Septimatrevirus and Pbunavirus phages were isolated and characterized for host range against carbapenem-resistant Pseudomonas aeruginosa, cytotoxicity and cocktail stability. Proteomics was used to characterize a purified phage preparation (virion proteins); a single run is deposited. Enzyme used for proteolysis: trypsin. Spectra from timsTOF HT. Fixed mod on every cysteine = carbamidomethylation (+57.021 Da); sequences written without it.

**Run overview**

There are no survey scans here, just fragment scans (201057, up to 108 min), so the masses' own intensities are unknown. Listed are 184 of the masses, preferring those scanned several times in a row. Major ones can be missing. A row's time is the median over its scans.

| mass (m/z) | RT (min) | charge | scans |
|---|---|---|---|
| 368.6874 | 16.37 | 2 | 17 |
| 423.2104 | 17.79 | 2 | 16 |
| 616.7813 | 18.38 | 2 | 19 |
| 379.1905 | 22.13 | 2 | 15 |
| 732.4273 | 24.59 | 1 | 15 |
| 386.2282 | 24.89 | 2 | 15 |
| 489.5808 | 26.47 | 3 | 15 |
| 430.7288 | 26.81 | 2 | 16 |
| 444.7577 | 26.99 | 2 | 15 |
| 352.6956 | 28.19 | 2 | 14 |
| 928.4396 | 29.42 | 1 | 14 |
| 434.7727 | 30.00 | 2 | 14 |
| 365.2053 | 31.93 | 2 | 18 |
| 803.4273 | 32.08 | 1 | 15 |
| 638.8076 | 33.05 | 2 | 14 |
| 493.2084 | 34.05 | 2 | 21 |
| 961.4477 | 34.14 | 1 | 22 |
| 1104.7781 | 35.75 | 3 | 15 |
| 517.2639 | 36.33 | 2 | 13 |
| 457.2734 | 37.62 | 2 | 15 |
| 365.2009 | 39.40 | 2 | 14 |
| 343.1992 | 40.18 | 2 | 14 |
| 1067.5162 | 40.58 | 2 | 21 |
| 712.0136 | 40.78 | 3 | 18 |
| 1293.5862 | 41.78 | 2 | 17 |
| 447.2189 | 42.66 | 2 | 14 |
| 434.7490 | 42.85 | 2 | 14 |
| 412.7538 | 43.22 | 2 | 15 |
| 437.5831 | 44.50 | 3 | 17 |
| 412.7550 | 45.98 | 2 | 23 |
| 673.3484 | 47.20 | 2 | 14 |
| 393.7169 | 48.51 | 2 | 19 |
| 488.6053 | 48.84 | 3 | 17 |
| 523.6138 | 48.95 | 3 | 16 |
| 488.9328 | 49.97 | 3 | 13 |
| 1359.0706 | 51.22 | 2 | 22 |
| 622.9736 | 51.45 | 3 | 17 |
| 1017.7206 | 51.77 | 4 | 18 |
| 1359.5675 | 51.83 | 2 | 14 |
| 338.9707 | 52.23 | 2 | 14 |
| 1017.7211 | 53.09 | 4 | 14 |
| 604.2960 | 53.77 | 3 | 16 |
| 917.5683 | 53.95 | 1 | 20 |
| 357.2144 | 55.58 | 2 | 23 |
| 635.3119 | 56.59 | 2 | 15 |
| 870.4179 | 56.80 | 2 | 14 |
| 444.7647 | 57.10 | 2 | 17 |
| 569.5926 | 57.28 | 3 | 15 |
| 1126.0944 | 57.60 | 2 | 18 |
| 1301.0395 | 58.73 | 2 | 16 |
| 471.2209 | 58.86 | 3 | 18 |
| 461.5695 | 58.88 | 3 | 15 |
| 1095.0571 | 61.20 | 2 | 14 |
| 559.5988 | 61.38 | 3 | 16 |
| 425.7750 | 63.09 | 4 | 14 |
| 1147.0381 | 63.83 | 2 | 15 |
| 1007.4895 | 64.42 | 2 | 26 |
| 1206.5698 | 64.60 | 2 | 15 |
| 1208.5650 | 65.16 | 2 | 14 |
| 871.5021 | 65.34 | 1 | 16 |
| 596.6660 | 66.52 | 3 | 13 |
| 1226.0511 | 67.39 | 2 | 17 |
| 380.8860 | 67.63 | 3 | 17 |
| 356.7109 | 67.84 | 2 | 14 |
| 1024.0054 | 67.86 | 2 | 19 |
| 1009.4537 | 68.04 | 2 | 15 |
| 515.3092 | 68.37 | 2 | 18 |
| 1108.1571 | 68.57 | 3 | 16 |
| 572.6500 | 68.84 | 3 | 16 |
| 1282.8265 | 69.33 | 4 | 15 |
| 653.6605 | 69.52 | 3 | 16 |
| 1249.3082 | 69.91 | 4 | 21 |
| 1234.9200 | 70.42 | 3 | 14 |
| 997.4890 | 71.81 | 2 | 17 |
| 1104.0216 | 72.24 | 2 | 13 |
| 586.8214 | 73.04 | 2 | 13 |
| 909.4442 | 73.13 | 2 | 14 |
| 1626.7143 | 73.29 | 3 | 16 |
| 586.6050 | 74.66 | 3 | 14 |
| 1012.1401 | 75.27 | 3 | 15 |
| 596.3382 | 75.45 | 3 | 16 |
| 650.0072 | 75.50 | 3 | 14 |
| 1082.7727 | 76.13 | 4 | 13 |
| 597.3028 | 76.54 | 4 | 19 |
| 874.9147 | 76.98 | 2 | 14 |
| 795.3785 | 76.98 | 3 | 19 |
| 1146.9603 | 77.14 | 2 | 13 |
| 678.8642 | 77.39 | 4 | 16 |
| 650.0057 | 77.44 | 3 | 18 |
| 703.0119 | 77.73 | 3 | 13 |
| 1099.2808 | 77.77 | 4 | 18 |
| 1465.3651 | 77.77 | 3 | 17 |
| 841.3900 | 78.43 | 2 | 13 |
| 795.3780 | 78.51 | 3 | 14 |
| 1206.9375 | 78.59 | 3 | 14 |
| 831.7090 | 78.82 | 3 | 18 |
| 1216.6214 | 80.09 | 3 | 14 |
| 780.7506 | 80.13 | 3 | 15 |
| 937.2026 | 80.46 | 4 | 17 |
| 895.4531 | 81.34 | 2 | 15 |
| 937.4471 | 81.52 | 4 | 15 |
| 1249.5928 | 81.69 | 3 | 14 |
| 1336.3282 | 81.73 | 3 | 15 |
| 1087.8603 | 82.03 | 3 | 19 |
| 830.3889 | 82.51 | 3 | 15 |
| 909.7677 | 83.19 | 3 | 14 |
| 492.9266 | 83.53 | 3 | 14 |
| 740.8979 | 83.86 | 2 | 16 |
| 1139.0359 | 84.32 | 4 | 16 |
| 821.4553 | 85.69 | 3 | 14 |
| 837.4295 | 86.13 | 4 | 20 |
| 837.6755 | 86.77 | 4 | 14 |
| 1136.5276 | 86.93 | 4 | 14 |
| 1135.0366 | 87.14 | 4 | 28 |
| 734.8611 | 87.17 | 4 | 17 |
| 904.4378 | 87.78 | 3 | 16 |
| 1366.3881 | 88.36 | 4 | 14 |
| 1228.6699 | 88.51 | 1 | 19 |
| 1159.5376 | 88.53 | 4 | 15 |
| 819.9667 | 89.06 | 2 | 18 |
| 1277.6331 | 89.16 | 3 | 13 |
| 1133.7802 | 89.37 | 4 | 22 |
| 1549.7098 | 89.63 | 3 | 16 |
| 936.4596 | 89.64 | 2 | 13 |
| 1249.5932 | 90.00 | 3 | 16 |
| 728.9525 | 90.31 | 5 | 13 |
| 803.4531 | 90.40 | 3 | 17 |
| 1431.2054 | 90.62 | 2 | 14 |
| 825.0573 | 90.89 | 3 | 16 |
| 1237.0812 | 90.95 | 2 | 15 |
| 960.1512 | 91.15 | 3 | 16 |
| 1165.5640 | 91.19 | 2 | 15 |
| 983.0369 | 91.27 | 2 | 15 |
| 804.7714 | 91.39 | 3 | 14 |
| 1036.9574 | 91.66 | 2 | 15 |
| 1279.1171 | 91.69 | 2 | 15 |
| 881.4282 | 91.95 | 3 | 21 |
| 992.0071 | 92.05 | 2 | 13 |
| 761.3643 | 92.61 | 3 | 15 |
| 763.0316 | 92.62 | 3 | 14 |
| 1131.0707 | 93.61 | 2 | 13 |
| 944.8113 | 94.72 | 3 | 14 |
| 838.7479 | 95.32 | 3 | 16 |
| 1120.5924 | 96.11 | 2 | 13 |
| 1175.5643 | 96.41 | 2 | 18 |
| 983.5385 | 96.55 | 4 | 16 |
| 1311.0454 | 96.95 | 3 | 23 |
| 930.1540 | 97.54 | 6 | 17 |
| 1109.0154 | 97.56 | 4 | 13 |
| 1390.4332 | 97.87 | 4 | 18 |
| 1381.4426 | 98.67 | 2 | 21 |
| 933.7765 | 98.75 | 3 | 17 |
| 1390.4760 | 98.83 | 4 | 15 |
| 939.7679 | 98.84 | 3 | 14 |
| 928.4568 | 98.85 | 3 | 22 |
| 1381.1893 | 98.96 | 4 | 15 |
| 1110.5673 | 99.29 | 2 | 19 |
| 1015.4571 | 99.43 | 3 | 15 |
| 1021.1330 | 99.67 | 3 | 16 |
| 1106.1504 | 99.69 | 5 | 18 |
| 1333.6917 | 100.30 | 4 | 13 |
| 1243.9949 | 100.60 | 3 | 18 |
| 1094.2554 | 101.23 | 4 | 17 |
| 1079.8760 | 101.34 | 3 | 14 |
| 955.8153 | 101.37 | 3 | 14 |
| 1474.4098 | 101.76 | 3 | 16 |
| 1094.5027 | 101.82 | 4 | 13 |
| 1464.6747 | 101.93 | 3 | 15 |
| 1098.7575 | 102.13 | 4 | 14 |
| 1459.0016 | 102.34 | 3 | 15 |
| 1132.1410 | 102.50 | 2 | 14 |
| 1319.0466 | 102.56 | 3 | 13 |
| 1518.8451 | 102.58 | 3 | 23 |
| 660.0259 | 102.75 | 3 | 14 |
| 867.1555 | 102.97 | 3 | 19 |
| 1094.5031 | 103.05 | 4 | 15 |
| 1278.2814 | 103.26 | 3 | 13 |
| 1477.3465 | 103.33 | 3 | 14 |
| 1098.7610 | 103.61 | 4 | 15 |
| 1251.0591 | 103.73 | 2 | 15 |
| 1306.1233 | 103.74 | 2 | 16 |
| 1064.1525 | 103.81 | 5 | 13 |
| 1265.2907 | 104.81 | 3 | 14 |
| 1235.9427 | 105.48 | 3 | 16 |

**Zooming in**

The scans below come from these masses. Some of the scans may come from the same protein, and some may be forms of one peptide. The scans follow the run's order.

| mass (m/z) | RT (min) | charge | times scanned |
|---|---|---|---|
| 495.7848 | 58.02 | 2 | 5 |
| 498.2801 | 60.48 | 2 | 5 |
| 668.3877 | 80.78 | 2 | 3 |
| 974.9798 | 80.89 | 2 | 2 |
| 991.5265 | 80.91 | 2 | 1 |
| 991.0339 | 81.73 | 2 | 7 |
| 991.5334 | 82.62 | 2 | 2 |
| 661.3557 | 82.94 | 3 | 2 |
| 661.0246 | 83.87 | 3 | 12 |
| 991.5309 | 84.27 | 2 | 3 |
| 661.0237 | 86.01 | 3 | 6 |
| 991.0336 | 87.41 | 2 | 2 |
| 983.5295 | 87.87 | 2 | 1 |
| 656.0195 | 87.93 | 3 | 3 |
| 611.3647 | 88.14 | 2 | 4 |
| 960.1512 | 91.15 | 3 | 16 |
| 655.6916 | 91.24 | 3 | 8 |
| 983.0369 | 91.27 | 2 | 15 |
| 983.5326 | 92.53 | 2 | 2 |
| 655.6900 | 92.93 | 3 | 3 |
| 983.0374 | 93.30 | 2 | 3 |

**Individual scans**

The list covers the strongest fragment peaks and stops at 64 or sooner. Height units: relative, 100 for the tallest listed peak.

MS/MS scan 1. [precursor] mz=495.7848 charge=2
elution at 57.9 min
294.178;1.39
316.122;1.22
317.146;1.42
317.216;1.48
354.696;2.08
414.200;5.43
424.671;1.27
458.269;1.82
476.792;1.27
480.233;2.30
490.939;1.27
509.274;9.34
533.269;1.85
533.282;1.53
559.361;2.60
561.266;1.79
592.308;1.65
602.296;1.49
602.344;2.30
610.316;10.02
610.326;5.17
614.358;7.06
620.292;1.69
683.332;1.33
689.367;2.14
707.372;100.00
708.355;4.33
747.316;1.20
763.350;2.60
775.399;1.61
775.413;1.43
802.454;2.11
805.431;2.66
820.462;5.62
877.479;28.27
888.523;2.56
Matched peaks: 294.178 (y2) | 509.274 (y5) | 610.316 (y6) | 707.372 (y7) | 820.462 (y8) | 877.479 (y9) | 592.308 (y6-H2O) | 689.367 (y7-H2O) | 802.454 (y8-H2O) | 317.146 (int. TSGA) | 414.200 (int. PTSGA) | 561.266 (int. PTSGAF)
Peptide: IGLPTSGAFK (prob. 99%)
From: Uncharacterized protein (A0A6M4B741, Pseudomonas phage Epa15)

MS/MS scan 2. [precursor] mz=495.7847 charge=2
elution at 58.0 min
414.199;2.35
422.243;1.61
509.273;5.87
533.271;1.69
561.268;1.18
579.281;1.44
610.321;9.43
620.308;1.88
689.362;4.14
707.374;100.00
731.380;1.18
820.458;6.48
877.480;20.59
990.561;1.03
The same precursor as scan 1 and at about the same time. The peaks in common include that scan's y5, y6, y7, y8 and y9.
Matched peaks: 422.243 (y4) | 509.273 (y5) | 610.321 (y6) | 707.374 (y7) | 820.458 (y8) | 877.480 (y9) | 689.362 (y7-H2O) | 990.561 (parent) | 414.199 (int. PTSGA) | 561.268 (int. PTSGAF)
Peptide: IGLPTSGAFK (prob. 99%)
From: Uncharacterized protein (A0A6M4B741, Pseudomonas phage Epa15)

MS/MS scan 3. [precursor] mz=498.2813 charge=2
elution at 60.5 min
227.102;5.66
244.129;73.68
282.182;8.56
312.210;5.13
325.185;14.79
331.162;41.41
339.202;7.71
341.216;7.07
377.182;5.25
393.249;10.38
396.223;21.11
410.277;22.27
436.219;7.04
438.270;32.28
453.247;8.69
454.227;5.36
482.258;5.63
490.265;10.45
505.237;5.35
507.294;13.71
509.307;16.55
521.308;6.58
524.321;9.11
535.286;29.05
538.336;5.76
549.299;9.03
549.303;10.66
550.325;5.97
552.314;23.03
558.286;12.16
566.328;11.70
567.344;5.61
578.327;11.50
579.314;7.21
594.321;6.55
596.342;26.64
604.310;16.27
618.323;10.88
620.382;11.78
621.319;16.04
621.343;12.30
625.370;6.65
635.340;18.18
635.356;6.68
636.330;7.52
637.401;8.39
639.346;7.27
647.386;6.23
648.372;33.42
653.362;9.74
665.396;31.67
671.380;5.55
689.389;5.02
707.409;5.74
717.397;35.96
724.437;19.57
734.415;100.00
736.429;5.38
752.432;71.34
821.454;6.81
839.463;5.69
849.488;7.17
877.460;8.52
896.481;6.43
Matched peaks: 244.129 (y2) | 331.162 (y3) | 558.286 (y5) | 671.380 (y6) | 839.463 (y8) | 896.481 (y9) | 325.185 (b4) | 438.270 (b5) | 552.314 (b6) | 665.396 (b7) | 752.432 (b8) | 849.488 (b9) | 227.102 (y2-NH3) | 653.362 (y6-H2O) | 821.454 (y8-H2O) | 535.286 (b6-NH3) | 647.386 (b7-H2O) | 648.372 (b7-NH3) | 734.415 (b8-H2O) | 410.277 (a5) | 524.321 (a6) | 637.401 (a7) | 724.437 (a8) | 282.182 (int. PAL) | 339.202 (int. GPAL) | 341.216 (int. LNL) | 396.223 (int. PALN) | 509.307 (int. PALNL) | 596.342 (int. PALNLS)
Peptide: VGPALNLSPQ (prob. 99%)
From: Uncharacterized protein (A0A6M4B741, Pseudomonas phage Epa15)

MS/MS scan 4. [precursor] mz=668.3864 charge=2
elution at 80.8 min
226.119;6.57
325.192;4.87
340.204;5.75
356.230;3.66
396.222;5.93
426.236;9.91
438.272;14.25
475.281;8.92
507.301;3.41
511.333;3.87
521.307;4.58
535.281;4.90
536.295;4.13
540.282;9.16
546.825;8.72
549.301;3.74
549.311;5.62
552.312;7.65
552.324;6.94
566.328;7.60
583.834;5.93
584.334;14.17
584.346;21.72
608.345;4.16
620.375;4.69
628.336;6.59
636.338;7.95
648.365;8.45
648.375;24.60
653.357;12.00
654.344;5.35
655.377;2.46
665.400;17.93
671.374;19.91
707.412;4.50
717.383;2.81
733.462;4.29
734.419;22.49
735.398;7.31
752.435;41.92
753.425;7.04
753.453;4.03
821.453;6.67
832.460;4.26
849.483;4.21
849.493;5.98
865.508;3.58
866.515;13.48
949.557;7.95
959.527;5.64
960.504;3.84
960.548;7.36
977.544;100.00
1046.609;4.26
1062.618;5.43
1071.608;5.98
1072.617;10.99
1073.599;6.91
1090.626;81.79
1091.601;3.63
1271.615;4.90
Relative to scan 3, this peptide measures about 340.21 Da heavier. The peaks in common include scan 3's b4, b5, b6, b7, b8 and b9. Moved by the same mass: that scan's y2 to 584.346 (y5 here), y3 to 671.374 (y6 here).
Matched peaks: 584.346 (y5) | 671.374 (y6) | 325.192 (b4) | 438.272 (b5) | 552.312 (b6) | 665.400 (b7) | 752.435 (b8) | 849.483 (b9) | 977.544 (b10) | 1090.626 (b11) | 653.357 (y6-H2O) | 654.344 (y6-NH3) | 535.281 (b6-NH3) | 648.375 (b7-NH3) | 734.419 (b8-H2O) | 735.398 (b8-NH3) | 832.460 (b9-NH3) | 959.527 (b10-H2O) | 960.504 (b10-NH3) | 1072.617 (b11-H2O) | 1073.599 (b11-NH3) | 226.119 (int. PQ) | 426.236 (int. LSPQ)
Peptide: VGPALNLSPQLIN (prob. 99%)
From: Uncharacterized protein (A0A6M4B741, Pseudomonas phage Epa15)

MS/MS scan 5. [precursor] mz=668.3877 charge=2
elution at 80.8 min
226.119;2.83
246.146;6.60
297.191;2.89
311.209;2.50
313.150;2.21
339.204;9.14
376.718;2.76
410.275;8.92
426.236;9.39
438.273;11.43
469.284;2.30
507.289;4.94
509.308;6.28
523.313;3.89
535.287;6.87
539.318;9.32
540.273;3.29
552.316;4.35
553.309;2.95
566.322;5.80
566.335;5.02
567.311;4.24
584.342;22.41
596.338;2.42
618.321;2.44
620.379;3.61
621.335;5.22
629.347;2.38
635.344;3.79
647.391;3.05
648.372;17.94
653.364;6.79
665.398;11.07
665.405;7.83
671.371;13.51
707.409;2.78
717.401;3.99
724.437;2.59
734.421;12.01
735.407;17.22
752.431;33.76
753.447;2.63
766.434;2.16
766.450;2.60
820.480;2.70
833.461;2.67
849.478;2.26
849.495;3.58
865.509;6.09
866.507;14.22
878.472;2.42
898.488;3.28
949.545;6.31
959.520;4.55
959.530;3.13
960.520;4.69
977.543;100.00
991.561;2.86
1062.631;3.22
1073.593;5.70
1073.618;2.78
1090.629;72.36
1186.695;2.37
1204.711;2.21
Same precursor as scan 4 and at about the same time. The peaks in common include scan 4's b6, b7, b8, b9, b10, b11, y5 and y6.
Matched peaks: 246.146 (y2) | 584.342 (y5) | 671.371 (y6) | 438.273 (b5) | 552.316 (b6) | 665.398 (b7) | 752.431 (b8) | 849.478 (b9) | 977.543 (b10) | 1090.629 (b11) | 567.311 (y5-NH3) | 653.364 (y6-H2O) | 766.450 (y7-H2O) | 535.287 (b6-NH3) | 647.391 (b7-H2O) | 648.372 (b7-NH3) | 734.421 (b8-H2O) | 735.407 (b8-NH3) | 959.530 (b10-H2O) | 960.520 (b10-NH3) | 1073.593 (b11-NH3) | 1186.695 (b12-NH3) | 410.275 (a5) | 724.437 (a8) | 949.545 (a10) | 1062.631 (a11) | 226.119 (int. PQ) | 313.150 (int. SPQ) | 339.204 (int. PQL) | 426.236 (int. LSPQ) | 509.308 (int. PALNL) | 596.338 (int. PALNLS)
Peptide: VGPALNLSPQLIN (prob. 99%)
From: Uncharacterized protein (A0A6M4B741, Pseudomonas phage Epa15)

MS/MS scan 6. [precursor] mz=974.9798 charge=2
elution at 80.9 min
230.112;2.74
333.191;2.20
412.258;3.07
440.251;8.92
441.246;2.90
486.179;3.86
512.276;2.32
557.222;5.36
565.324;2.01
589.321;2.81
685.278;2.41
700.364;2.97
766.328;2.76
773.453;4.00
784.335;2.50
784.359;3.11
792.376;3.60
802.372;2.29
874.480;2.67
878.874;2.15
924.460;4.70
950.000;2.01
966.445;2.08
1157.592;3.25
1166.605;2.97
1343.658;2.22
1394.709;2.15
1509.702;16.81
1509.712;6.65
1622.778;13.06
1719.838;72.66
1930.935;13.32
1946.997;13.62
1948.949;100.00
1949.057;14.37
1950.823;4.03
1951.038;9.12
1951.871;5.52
Matched peaks: 333.191 (y2) | 792.376 (y6) | 1509.702 (y13) | 1622.778 (y14) | 1719.838 (y15) | 924.460 (y16^2+) | 230.112 (b2) | 440.251 (b4) | 1157.592 (b11) | 1343.658 (b12) | 412.258 (a4) | 966.445 (parent-NH3^2+) | 1948.949 (parent)
Peptide: TQPLPTGVEAYWTGDWK (prob. 90%)
From: Uncharacterized protein (A0A6M4B741, Pseudomonas phage Epa15)

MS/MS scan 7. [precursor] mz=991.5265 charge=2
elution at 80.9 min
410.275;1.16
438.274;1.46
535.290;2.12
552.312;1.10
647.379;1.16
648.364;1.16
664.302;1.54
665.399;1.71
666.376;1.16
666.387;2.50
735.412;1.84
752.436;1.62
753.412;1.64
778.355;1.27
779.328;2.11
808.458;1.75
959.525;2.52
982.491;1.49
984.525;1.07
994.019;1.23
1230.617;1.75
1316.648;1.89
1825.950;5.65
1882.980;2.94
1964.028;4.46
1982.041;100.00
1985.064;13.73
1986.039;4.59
Relative to scan 5, this peptide measures about 646.28 Da heavier. Recurring here: scan 5's b5, b6, b7 and b8. Moved by the same mass: that scan's y5 to 1230.617 (y10 here).
Matched peaks: 664.302 (y5) | 779.328 (y6) | 1230.617 (y10) | 1825.950 (y16) | 1882.980 (y17) | 438.274 (b5) | 552.312 (b6) | 665.399 (b7) | 752.436 (b8) | 535.290 (b6-NH3) | 647.379 (b7-H2O) | 648.364 (b7-NH3) | 735.412 (b8-NH3) | 959.525 (b10-H2O) | 410.275 (a5) | 1982.041 (parent)
Peptide: VGPALNLSPQLIN[+0.9840]LM[+15.9949]NDR (prob. 55%) / VGPALNLSPQ[+0.9840]LINLM[+15.9949]NDR (prob. 20%) / VGPALNLSPQLINLM[+15.9949]N[+0.9840]DR (prob. 5%)
From: Uncharacterized protein (A0A6M4B741, Pseudomonas phage Epa15), if the peptide is right

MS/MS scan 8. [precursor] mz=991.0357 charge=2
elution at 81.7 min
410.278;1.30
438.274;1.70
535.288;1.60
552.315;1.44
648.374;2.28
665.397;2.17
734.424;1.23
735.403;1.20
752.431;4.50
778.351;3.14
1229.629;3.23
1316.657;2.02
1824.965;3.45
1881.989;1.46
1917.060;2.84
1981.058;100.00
Relative to scan 5, the neutral mass is about 645.30 Da heavier. Recurring here: scan 5's b5, b6, b7 and b8. Moved by the same mass: that scan's y5 to 1229.629 (y10 here), y6 to 1316.657 (y11 here).
Matched peaks: 778.351 (y6) | 1229.629 (y10) | 1316.657 (y11) | 1824.965 (y16) | 1881.989 (y17) | 438.274 (b5) | 552.315 (b6) | 665.397 (b7) | 752.431 (b8) | 535.288 (b6-NH3) | 648.374 (b7-NH3) | 734.424 (b8-H2O) | 735.403 (b8-NH3) | 410.278 (a5) | 1981.058 (parent)
Peptide: VGPALNLSPQLINLM[+15.9949]NDR (prob. 90%)
From: Uncharacterized protein (A0A6M4B741, Pseudomonas phage Epa15)

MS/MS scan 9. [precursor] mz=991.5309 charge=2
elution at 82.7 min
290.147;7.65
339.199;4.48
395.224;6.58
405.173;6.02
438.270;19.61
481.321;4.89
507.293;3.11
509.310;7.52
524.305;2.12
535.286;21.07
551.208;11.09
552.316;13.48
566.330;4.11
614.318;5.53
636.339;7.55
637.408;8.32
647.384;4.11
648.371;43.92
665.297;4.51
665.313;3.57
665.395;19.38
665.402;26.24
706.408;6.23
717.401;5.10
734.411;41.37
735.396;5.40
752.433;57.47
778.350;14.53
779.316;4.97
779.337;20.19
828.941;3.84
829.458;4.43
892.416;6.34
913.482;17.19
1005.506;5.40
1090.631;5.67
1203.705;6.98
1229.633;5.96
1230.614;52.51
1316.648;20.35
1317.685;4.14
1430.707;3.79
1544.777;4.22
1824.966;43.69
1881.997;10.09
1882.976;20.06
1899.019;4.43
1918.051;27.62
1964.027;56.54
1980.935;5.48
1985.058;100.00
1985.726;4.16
Relative to scan 8, the neutral mass is about 0.99 Da heavier. The peaks in common include that scan's b5, b6, b7 and b8. Moved by the same mass: scan 8's y6 to 779.337, y10 to 1230.614, y17 to 1882.976.
Matched peaks: 290.147 (y2) | 405.173 (y3) | 665.297 (y5) | 779.337 (y6) | 892.416 (y7) | 1005.506 (y8) | 1230.614 (y10) | 1544.777 (y13) | 913.482 (y16^2+) | 1882.976 (y17) | 438.270 (b5) | 552.316 (b6) | 665.395 (b7) | 752.433 (b8) | 1090.631 (b11) | 1203.705 (b12) | 535.286 (b6-NH3) | 647.384 (b7-H2O) | 648.371 (b7-NH3) | 734.411 (b8-H2O) | 735.396 (b8-NH3) | 637.408 (a7) | 509.310 (int. PALNL) | 566.330 (int. PQLIN)
Peptide: VGPALNLSPQLINLM[+15.9949]N[+0.9840]DR (prob. 98%)
From: Uncharacterized protein (A0A6M4B741, Pseudomonas phage Epa15)

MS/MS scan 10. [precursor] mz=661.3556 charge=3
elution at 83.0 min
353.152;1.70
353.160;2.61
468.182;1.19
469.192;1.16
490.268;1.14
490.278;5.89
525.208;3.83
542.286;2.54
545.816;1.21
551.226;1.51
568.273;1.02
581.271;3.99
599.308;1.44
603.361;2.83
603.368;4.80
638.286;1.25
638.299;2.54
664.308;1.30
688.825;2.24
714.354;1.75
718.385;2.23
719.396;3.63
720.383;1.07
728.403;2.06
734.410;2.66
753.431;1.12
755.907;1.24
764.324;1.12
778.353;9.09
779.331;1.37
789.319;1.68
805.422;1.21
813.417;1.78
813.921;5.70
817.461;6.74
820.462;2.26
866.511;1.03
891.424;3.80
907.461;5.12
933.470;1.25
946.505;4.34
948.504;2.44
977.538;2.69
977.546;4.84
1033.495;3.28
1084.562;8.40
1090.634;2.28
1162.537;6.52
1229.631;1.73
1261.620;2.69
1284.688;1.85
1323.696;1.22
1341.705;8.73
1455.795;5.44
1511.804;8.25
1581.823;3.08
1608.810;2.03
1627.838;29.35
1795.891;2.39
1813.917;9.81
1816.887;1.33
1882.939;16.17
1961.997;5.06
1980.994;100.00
Matched peaks: 551.226 (y4) | 664.308 (y5) | 778.353 (y6) | 891.424 (y7) | 1229.631 (y10) | 977.538 (b10) | 1090.634 (b11) | 714.354 (y6-CH4SO) | 734.410 (b8-H2O)
Peptide: VGPALNLSPQLINLM[+15.9949]NDR isolated at M+1 (prob. 65%)
From: Uncharacterized protein (A0A6M4B741, Pseudomonas phage Epa15), if the peptide is right

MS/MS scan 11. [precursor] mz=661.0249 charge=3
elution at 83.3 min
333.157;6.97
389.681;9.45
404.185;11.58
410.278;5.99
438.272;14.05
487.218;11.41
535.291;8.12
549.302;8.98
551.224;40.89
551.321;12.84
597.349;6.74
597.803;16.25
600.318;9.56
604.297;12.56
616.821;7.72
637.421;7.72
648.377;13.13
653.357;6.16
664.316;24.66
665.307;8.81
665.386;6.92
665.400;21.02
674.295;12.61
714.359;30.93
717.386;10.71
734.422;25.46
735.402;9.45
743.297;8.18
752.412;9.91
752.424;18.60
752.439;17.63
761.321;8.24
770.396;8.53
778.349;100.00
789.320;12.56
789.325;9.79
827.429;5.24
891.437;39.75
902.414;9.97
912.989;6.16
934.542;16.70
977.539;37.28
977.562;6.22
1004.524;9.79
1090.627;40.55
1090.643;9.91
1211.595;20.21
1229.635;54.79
The same neutral mass as scan 8, at another charge, but 2 min later. Shared peaks include scan 8's b5, b7, b8, y6 and y10.
Matched peaks: 404.185 (y3) | 551.224 (y4) | 664.316 (y5) | 778.349 (y6) | 389.681 (y6^2+) | 891.437 (y7) | 1004.524 (y8) | 1229.635 (y10) | 912.989 (y16^2+) | 438.272 (b5) | 665.400 (b7) | 752.424 (b8) | 977.539 (b10) | 1090.627 (b11) | 714.359 (y6-CH4SO) | 761.321 (y6-NH3) | 535.291 (b6-NH3) | 648.377 (b7-NH3) | 734.422 (b8-H2O) | 735.402 (b8-NH3) | 410.278 (a5)
Peptide: VGPALNLSPQLINLM[+15.9949]NDR (prob. 99%)
From: Uncharacterized protein (A0A6M4B741, Pseudomonas phage Epa15)

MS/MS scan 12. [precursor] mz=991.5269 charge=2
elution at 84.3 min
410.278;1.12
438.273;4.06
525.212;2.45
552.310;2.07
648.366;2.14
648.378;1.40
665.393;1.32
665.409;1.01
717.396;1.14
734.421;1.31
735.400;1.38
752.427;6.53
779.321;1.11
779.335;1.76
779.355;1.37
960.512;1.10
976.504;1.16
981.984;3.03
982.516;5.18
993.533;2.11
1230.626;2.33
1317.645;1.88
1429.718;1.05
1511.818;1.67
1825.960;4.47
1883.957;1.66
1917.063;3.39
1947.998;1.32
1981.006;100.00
Matched peaks: 779.335 (y6) | 1230.626 (y10) | 1317.645 (y11) | 1825.960 (y16) | 438.273 (b5) | 552.310 (b6) | 665.393 (b7) | 752.427 (b8) | 648.366 (b7-NH3) | 734.421 (b8-H2O) | 735.400 (b8-NH3) | 960.512 (b10-NH3) | 410.278 (a5) | 982.516 (parent-H2O^2+)
Peptide: VGPALNLSPQLIN[+0.9840]LM[+15.9949]NDR (prob. 45%) / VGPALNLSPQLINLM[+15.9949]N[+0.9840]DR (prob. 40%)
From: Uncharacterized protein (A0A6M4B741, Pseudomonas phage Epa15)

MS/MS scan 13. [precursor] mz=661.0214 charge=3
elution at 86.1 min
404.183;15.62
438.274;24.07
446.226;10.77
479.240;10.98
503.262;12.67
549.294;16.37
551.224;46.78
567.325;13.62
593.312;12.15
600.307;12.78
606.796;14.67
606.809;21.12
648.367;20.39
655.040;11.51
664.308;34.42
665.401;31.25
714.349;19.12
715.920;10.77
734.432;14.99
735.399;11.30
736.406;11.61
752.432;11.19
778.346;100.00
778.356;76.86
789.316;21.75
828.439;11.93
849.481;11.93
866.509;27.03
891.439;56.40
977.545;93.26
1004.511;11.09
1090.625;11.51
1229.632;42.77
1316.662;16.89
The same precursor as scan 11, but 3 min later. The peaks in common include scan 11's b11, y3, y4, y5, y6, y7, y8 and y10.
Matched peaks: 404.183 (y3) | 551.224 (y4) | 664.308 (y5) | 778.356 (y6) | 891.439 (y7) | 446.226 (y7^2+) | 1004.511 (y8) | 1229.632 (y10) | 1316.662 (y11) | 438.274 (b5) | 665.401 (b7) | 752.432 (b8) | 849.481 (b9) | 977.545 (b10) | 1090.625 (b11) | 600.307 (y5-CH4SO) | 714.349 (y6-CH4SO) | 606.809 (y10-NH3^2+) | 648.367 (b7-NH3) | 734.432 (b8-H2O) | 735.399 (b8-NH3)
Peptide: VGPALNLSPQLINLM[+15.9949]NDR (prob. 99%)
From: Uncharacterized protein (A0A6M4B741, Pseudomonas phage Epa15)

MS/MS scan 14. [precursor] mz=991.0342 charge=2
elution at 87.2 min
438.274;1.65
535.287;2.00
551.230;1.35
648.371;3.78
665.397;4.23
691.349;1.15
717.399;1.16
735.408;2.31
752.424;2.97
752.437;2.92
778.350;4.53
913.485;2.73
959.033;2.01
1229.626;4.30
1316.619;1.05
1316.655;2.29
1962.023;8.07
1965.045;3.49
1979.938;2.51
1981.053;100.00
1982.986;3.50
The same neutral mass as scan 11, at another charge, but 4 min later. The peaks in common include scan 11's b5, b7, b8, y4, y6 and y10.
Matched peaks: 551.230 (y4) | 778.350 (y6) | 1229.626 (y10) | 1316.655 (y11) | 438.274 (b5) | 665.397 (b7) | 752.424 (b8) | 535.287 (b6-NH3) | 648.371 (b7-NH3) | 735.408 (b8-NH3) | 959.033 (parent-CH4SO^2+) | 1981.053 (parent)
Peptide: VGPALNLSPQLINLM[+15.9949]NDR (prob. 90%)
From: Uncharacterized protein (A0A6M4B741, Pseudomonas phage Epa15)

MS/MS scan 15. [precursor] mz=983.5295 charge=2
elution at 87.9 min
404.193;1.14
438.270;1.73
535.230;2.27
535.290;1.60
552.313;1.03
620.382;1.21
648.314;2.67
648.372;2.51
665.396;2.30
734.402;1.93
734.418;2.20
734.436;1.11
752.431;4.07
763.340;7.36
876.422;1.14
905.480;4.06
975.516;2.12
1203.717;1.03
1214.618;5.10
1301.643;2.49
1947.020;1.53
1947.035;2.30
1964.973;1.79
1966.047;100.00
Against scan 9, the neutral mass is about 16.00 Da lighter. Shared peaks include scan 9's b5, b6, b7, b8 and b12. Shifted by that mass, divided by the ion's charge: that scan's y6 to 763.340, y7 to 876.422, y10 to 1214.618, y16^2+ to 905.480.
Matched peaks: 404.193 (y3) | 535.230 (y4) | 648.314 (y5) | 763.340 (y6) | 876.422 (y7) | 1214.618 (y10) | 1301.643 (y11) | 905.480 (y16^2+) | 438.270 (b5) | 552.313 (b6) | 665.396 (b7) | 752.431 (b8) | 1203.717 (b12) | 535.290 (b6-NH3) | 648.372 (b7-NH3) | 734.418 (b8-H2O) | 1966.047 (parent)
Peptide: VGPALNLSPQLIN[+0.9840]LMNDR (prob. 99%)
From: Uncharacterized protein (A0A6M4B741, Pseudomonas phage Epa15)

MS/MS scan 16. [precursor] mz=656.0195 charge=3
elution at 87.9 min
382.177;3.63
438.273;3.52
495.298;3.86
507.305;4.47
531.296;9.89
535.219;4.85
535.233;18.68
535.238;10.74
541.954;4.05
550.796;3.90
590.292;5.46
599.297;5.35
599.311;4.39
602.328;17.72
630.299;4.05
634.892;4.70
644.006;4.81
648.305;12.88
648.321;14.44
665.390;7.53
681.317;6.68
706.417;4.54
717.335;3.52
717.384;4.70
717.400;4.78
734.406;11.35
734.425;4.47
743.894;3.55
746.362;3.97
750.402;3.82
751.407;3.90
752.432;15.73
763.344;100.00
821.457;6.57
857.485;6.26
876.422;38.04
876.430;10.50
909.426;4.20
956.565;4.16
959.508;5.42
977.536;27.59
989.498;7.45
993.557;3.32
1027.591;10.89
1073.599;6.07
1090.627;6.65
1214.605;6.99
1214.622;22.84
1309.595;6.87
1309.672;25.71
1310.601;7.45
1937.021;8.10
The same neutral mass as scan 15, at another charge and at about the same time. Shared peaks include scan 15's b5, b7, b8, y4, y5, y6, y7 and y10.
Matched peaks: 535.233 (y4) | 648.321 (y5) | 763.344 (y6) | 382.177 (y6^2+) | 876.422 (y7) | 989.498 (y8) | 1214.622 (y10) | 438.273 (b5) | 665.390 (b7) | 752.432 (b8) | 977.536 (b10) | 1090.627 (b11) | 630.299 (y5-H2O) | 599.297 (y10-NH3^2+) | 734.425 (b8-H2O) | 1073.599 (b11-NH3)
Peptide: VGPALNLSPQLIN[+0.9840]LMNDR (prob. 90%)
From: Uncharacterized protein (A0A6M4B741, Pseudomonas phage Epa15)

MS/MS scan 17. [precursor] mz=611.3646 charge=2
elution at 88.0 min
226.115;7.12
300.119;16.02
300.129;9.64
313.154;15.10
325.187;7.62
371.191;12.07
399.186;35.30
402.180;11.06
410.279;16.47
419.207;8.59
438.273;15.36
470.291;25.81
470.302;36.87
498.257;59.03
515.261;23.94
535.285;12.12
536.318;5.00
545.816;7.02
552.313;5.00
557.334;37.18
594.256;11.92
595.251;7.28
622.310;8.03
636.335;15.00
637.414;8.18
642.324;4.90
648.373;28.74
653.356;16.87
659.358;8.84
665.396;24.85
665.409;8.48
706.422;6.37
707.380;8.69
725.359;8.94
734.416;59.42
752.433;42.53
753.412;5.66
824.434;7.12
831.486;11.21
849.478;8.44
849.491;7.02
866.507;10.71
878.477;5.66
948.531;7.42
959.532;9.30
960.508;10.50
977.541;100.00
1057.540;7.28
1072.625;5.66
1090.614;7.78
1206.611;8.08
Compared with scan 4, the neutral mass is about 114.04 Da lighter. Shared peaks include that scan's b4, b5, b6, b7, b8, b9, b10 and b11. Moved by the same mass: that scan's y5 to 470.302 (y4 here), y6 to 557.334 (y5 here).
Matched peaks: 470.302 (y4) | 557.334 (y5) | 325.187 (b4) | 438.273 (b5) | 552.313 (b6) | 665.396 (b7) | 752.433 (b8) | 849.478 (b9) | 977.541 (b10) | 1090.614 (b11) | 535.285 (b6-NH3) | 648.373 (b7-NH3) | 734.416 (b8-H2O) | 831.486 (b9-H2O) | 959.532 (b10-H2O) | 960.508 (b10-NH3) | 1072.625 (b11-H2O) | 410.279 (a5)
Peptide: VGPALNLSPQLI (prob. 99%)
From: Uncharacterized protein (A0A6M4B741, Pseudomonas phage Epa15)

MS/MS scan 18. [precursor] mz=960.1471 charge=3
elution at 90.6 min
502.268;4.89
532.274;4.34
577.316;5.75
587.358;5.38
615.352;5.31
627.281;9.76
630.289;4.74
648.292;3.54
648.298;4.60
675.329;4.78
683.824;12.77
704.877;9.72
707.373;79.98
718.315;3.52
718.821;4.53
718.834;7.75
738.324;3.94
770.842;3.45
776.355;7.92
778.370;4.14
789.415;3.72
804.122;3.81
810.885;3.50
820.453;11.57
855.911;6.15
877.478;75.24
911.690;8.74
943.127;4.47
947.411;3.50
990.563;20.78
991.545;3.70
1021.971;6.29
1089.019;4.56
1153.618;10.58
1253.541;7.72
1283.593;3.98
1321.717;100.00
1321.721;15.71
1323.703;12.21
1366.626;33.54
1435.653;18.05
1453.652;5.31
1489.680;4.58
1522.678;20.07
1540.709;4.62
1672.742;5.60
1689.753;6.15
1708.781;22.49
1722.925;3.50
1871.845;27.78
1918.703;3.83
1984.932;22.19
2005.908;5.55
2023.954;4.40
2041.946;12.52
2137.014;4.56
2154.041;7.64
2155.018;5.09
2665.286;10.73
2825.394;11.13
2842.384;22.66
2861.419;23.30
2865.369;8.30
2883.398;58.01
Matched peaks: 707.373 (y7) | 820.453 (y8) | 877.478 (y9) | 990.563 (y10) | 1153.618 (y11) | 577.316 (y11^2+) | 1321.717 (y13) | 648.298 (b7) | 776.355 (b8) | 630.289 (b7-H2O) | 502.268 (int. PAYIG) | 615.352 (int. PAYIGL)
Peptide: FAVGN[+0.9840]GTQDTFTLSDPAYIGLPTSGAFK isolated at M+2 (prob. 90%)
From: Uncharacterized protein (A0A6M4B741, Pseudomonas phage Epa15)

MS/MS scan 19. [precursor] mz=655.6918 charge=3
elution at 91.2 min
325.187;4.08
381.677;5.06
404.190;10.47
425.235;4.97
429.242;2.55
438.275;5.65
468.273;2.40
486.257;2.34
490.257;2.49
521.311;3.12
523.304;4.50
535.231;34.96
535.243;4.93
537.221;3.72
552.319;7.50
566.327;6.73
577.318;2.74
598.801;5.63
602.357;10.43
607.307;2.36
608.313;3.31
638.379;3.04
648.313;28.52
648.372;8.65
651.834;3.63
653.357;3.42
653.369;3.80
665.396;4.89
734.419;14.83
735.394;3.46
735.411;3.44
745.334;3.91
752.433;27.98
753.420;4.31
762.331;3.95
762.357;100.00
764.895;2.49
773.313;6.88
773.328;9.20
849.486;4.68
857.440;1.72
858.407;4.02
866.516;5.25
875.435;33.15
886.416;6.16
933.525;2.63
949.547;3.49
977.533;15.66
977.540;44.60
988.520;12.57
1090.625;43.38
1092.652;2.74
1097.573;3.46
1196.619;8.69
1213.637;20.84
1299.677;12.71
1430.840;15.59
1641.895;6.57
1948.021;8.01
Relative to scan 16, this peptide measures about 0.98 Da lighter. Recurring here: that scan's b5, b7, b8, b10, b11, y4 and y5. Moved by the same mass, divided by the ion's charge: that scan's y6 to 762.357, y6^2+ to 381.677, y7 to 875.435, y8 to 988.520, y10 to 1213.637.
Matched peaks: 404.190 (y3) | 535.231 (y4) | 648.313 (y5) | 762.357 (y6) | 381.677 (y6^2+) | 875.435 (y7) | 988.520 (y8) | 1213.637 (y10) | 325.187 (b4) | 438.275 (b5) | 552.319 (b6) | 665.396 (b7) | 752.433 (b8) | 849.486 (b9) | 977.540 (b10) | 1090.625 (b11) | 1430.840 (b14) | 745.334 (y6-NH3) | 857.440 (y7-H2O) | 858.407 (y7-NH3) | 486.257 (y8-NH3^2+) | 1196.619 (y10-NH3) | 598.801 (y10-NH3^2+) | 648.372 (b7-NH3) | 734.419 (b8-H2O) | 735.411 (b8-NH3) | 949.547 (a10) | 566.327 (int. PQLIN)
Peptide: VGPALNLSPQLINLMNDR (prob. 99%)
From: Uncharacterized protein (A0A6M4B741, Pseudomonas phage Epa15)

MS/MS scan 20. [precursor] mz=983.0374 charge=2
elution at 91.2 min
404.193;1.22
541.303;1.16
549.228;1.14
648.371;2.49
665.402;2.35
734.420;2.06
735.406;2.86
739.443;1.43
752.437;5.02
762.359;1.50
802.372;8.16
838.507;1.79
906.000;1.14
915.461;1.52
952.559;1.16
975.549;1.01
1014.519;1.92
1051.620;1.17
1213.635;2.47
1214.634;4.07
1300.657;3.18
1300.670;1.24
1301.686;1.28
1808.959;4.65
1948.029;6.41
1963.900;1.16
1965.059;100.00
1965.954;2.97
Same neutral mass as scan 19, at another charge and at about the same time. Shared peaks include that scan's b7, b8, y3, y6 and y10.
Matched peaks: 404.193 (y3) | 762.359 (y6) | 1213.635 (y10) | 1300.670 (y11) | 1808.959 (y16) | 665.402 (b7) | 752.437 (b8) | 648.371 (b7-NH3) | 734.420 (b8-H2O) | 735.406 (b8-NH3) | 1965.059 (parent)
Peptide: VGPALNLSPQLINLMNDR (prob. 90%)
From: Uncharacterized protein (A0A6M4B741, Pseudomonas phage Epa15)
Likely also present: ANILEVVVNVIPNTEGER (2+), giving 541.303 (b5) | 802.372 (y7) | 838.507 (b8) | 915.461 (y8) | 1014.519 (y9) | 1051.620 (b10)

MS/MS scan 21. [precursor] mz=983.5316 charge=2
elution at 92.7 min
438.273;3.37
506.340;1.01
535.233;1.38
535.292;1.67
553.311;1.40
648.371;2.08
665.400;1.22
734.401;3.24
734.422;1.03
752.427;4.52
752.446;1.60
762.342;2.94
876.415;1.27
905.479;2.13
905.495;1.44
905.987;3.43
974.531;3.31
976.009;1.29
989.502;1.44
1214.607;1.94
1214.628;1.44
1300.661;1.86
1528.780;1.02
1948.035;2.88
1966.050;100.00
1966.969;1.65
Same precursor as scan 15, but 5 min later. Recurring here: that scan's b5, b7, b8, y4, y7, y10 and y16^2+.
Matched peaks: 535.233 (y4) | 876.415 (y7) | 989.502 (y8) | 1214.628 (y10) | 1528.780 (y13) | 905.479 (y16^2+) | 438.273 (b5) | 665.400 (b7) | 752.427 (b8) | 535.292 (b6-NH3) | 648.371 (b7-NH3) | 734.422 (b8-H2O) | 974.531 (parent-H2O^2+) | 1966.050 (parent) | 905.987 (y16^2+ isotope)
Peptide: VGPALNLSPQLIN[+0.9840]LMNDR (prob. 75%) / VGPALNLSPQLINLMN[+0.9840]DR (prob. 5%)
From: Uncharacterized protein (A0A6M4B741, Pseudomonas phage Epa15)

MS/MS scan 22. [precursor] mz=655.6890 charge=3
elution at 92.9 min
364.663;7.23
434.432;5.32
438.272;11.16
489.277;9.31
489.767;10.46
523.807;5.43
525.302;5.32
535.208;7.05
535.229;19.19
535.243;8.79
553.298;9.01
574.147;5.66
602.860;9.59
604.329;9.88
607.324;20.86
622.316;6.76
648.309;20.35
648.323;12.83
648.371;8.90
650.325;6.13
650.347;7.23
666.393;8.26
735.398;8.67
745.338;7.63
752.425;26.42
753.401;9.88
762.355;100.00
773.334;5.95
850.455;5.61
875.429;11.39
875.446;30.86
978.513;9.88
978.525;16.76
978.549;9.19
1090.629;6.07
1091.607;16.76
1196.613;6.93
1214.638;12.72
Same precursor as scan 19, but 2 min later. The peaks in common include scan 19's b5, b8, b11, y4, y5, y6 and y7.
Matched peaks: 535.229 (y4) | 648.309 (y5) | 762.355 (y6) | 875.446 (y7) | 607.324 (y10^2+) | 438.272 (b5) | 752.425 (b8) | 1090.629 (b11) | 745.338 (y6-NH3) | 1196.613 (y10-NH3) | 648.371 (b7-NH3) | 735.398 (b8-NH3)
Peptide: VGPALNLSPQLINLMNDR (prob. 90%)
From: Uncharacterized protein (A0A6M4B741, Pseudomonas phage Epa15)

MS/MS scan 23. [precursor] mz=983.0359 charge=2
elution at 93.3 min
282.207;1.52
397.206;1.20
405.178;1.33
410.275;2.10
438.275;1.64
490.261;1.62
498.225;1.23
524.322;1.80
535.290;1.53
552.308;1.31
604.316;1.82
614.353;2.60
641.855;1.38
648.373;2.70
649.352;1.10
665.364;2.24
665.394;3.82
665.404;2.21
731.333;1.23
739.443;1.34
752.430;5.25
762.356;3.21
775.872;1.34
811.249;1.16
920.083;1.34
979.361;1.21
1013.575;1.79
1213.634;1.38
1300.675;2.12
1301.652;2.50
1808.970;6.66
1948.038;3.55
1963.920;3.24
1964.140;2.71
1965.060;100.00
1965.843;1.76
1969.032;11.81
The same precursor as scan 20, but 2 min later. Shared peaks include that scan's b7, b8, y6, y10, y11 and y16.
Matched peaks: 762.356 (y6) | 1213.634 (y10) | 1300.675 (y11) | 1808.970 (y16) | 438.275 (b5) | 552.308 (b6) | 665.394 (b7) | 752.430 (b8) | 535.290 (b6-NH3) | 648.373 (b7-NH3) | 410.275 (a5) | 524.322 (a6) | 1965.060 (parent)
Peptide: VGPALNLSPQLINLMNDR (prob. 90%)
From: Uncharacterized protein (A0A6M4B741, Pseudomonas phage Epa15)

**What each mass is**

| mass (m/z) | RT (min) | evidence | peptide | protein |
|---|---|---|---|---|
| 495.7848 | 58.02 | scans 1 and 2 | IGLPTSGAFK | Uncharacterized protein (A0A6M4B741) |
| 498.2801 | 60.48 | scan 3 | VGPALNLSPQ | Uncharacterized protein (A0A6M4B741) |
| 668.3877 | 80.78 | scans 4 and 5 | VGPALNLSPQLIN | Uncharacterized protein (A0A6M4B741) |
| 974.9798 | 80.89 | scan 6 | TQPLPTGVEAYWTGDWK | Uncharacterized protein (A0A6M4B741) |
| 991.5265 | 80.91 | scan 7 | VGPALNLSPQLIN[+0.9840]LM[+15.9949]NDR (uncertain) | Uncharacterized protein (A0A6M4B741), if the peptide is right |
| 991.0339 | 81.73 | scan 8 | VGPALNLSPQLINLM[+15.9949]NDR | Uncharacterized protein (A0A6M4B741) |
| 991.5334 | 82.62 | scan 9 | VGPALNLSPQLINLM[+15.9949]N[+0.9840]DR | Uncharacterized protein (A0A6M4B741) |
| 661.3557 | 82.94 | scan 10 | VGPALNLSPQLINLM[+15.9949]NDR isolated at M+1 (uncertain) | Uncharacterized protein (A0A6M4B741), if the peptide is right |
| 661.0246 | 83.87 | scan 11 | VGPALNLSPQLINLM[+15.9949]NDR | Uncharacterized protein (A0A6M4B741) |
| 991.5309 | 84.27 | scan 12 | VGPALNLSPQLIN[+0.9840]LM[+15.9949]NDR (site uncertain) | Uncharacterized protein (A0A6M4B741) |
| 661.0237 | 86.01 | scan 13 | VGPALNLSPQLINLM[+15.9949]NDR | Uncharacterized protein (A0A6M4B741) |
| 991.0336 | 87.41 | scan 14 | VGPALNLSPQLINLM[+15.9949]NDR | Uncharacterized protein (A0A6M4B741) |
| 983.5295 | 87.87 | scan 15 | VGPALNLSPQLIN[+0.9840]LMNDR | Uncharacterized protein (A0A6M4B741) |
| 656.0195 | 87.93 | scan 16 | VGPALNLSPQLIN[+0.9840]LMNDR | Uncharacterized protein (A0A6M4B741) |
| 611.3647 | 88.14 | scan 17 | VGPALNLSPQLI | Uncharacterized protein (A0A6M4B741) |
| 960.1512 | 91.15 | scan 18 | FAVGN[+0.9840]GTQDTFTLSDPAYIGLPTSGAFK isolated at M+2 | Uncharacterized protein (A0A6M4B741) |
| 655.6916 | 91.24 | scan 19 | VGPALNLSPQLINLMNDR | Uncharacterized protein (A0A6M4B741) |
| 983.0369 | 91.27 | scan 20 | VGPALNLSPQLINLMNDR | Uncharacterized protein (A0A6M4B741) |
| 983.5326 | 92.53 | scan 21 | VGPALNLSPQLIN[+0.9840]LMNDR (site uncertain) | Uncharacterized protein (A0A6M4B741) |
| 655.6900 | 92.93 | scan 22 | VGPALNLSPQLINLMNDR | Uncharacterized protein (A0A6M4B741) |
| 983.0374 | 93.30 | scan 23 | VGPALNLSPQLINLMNDR | Uncharacterized protein (A0A6M4B741) |

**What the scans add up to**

- Scans 1, 2, 3, 4, 5, 6, 8, 9, 11, 12, 13, 14, 15, 16, 17, 18, 19, 20, 21, 22 and 23: 7 peptides of Uncharacterized protein (A0A6M4B741, Pseudomonas phage Epa15). These scans cover residues 411-427, 437-464 and 469-486 of its 504 residues. Scans 7 and 10 may belong here too.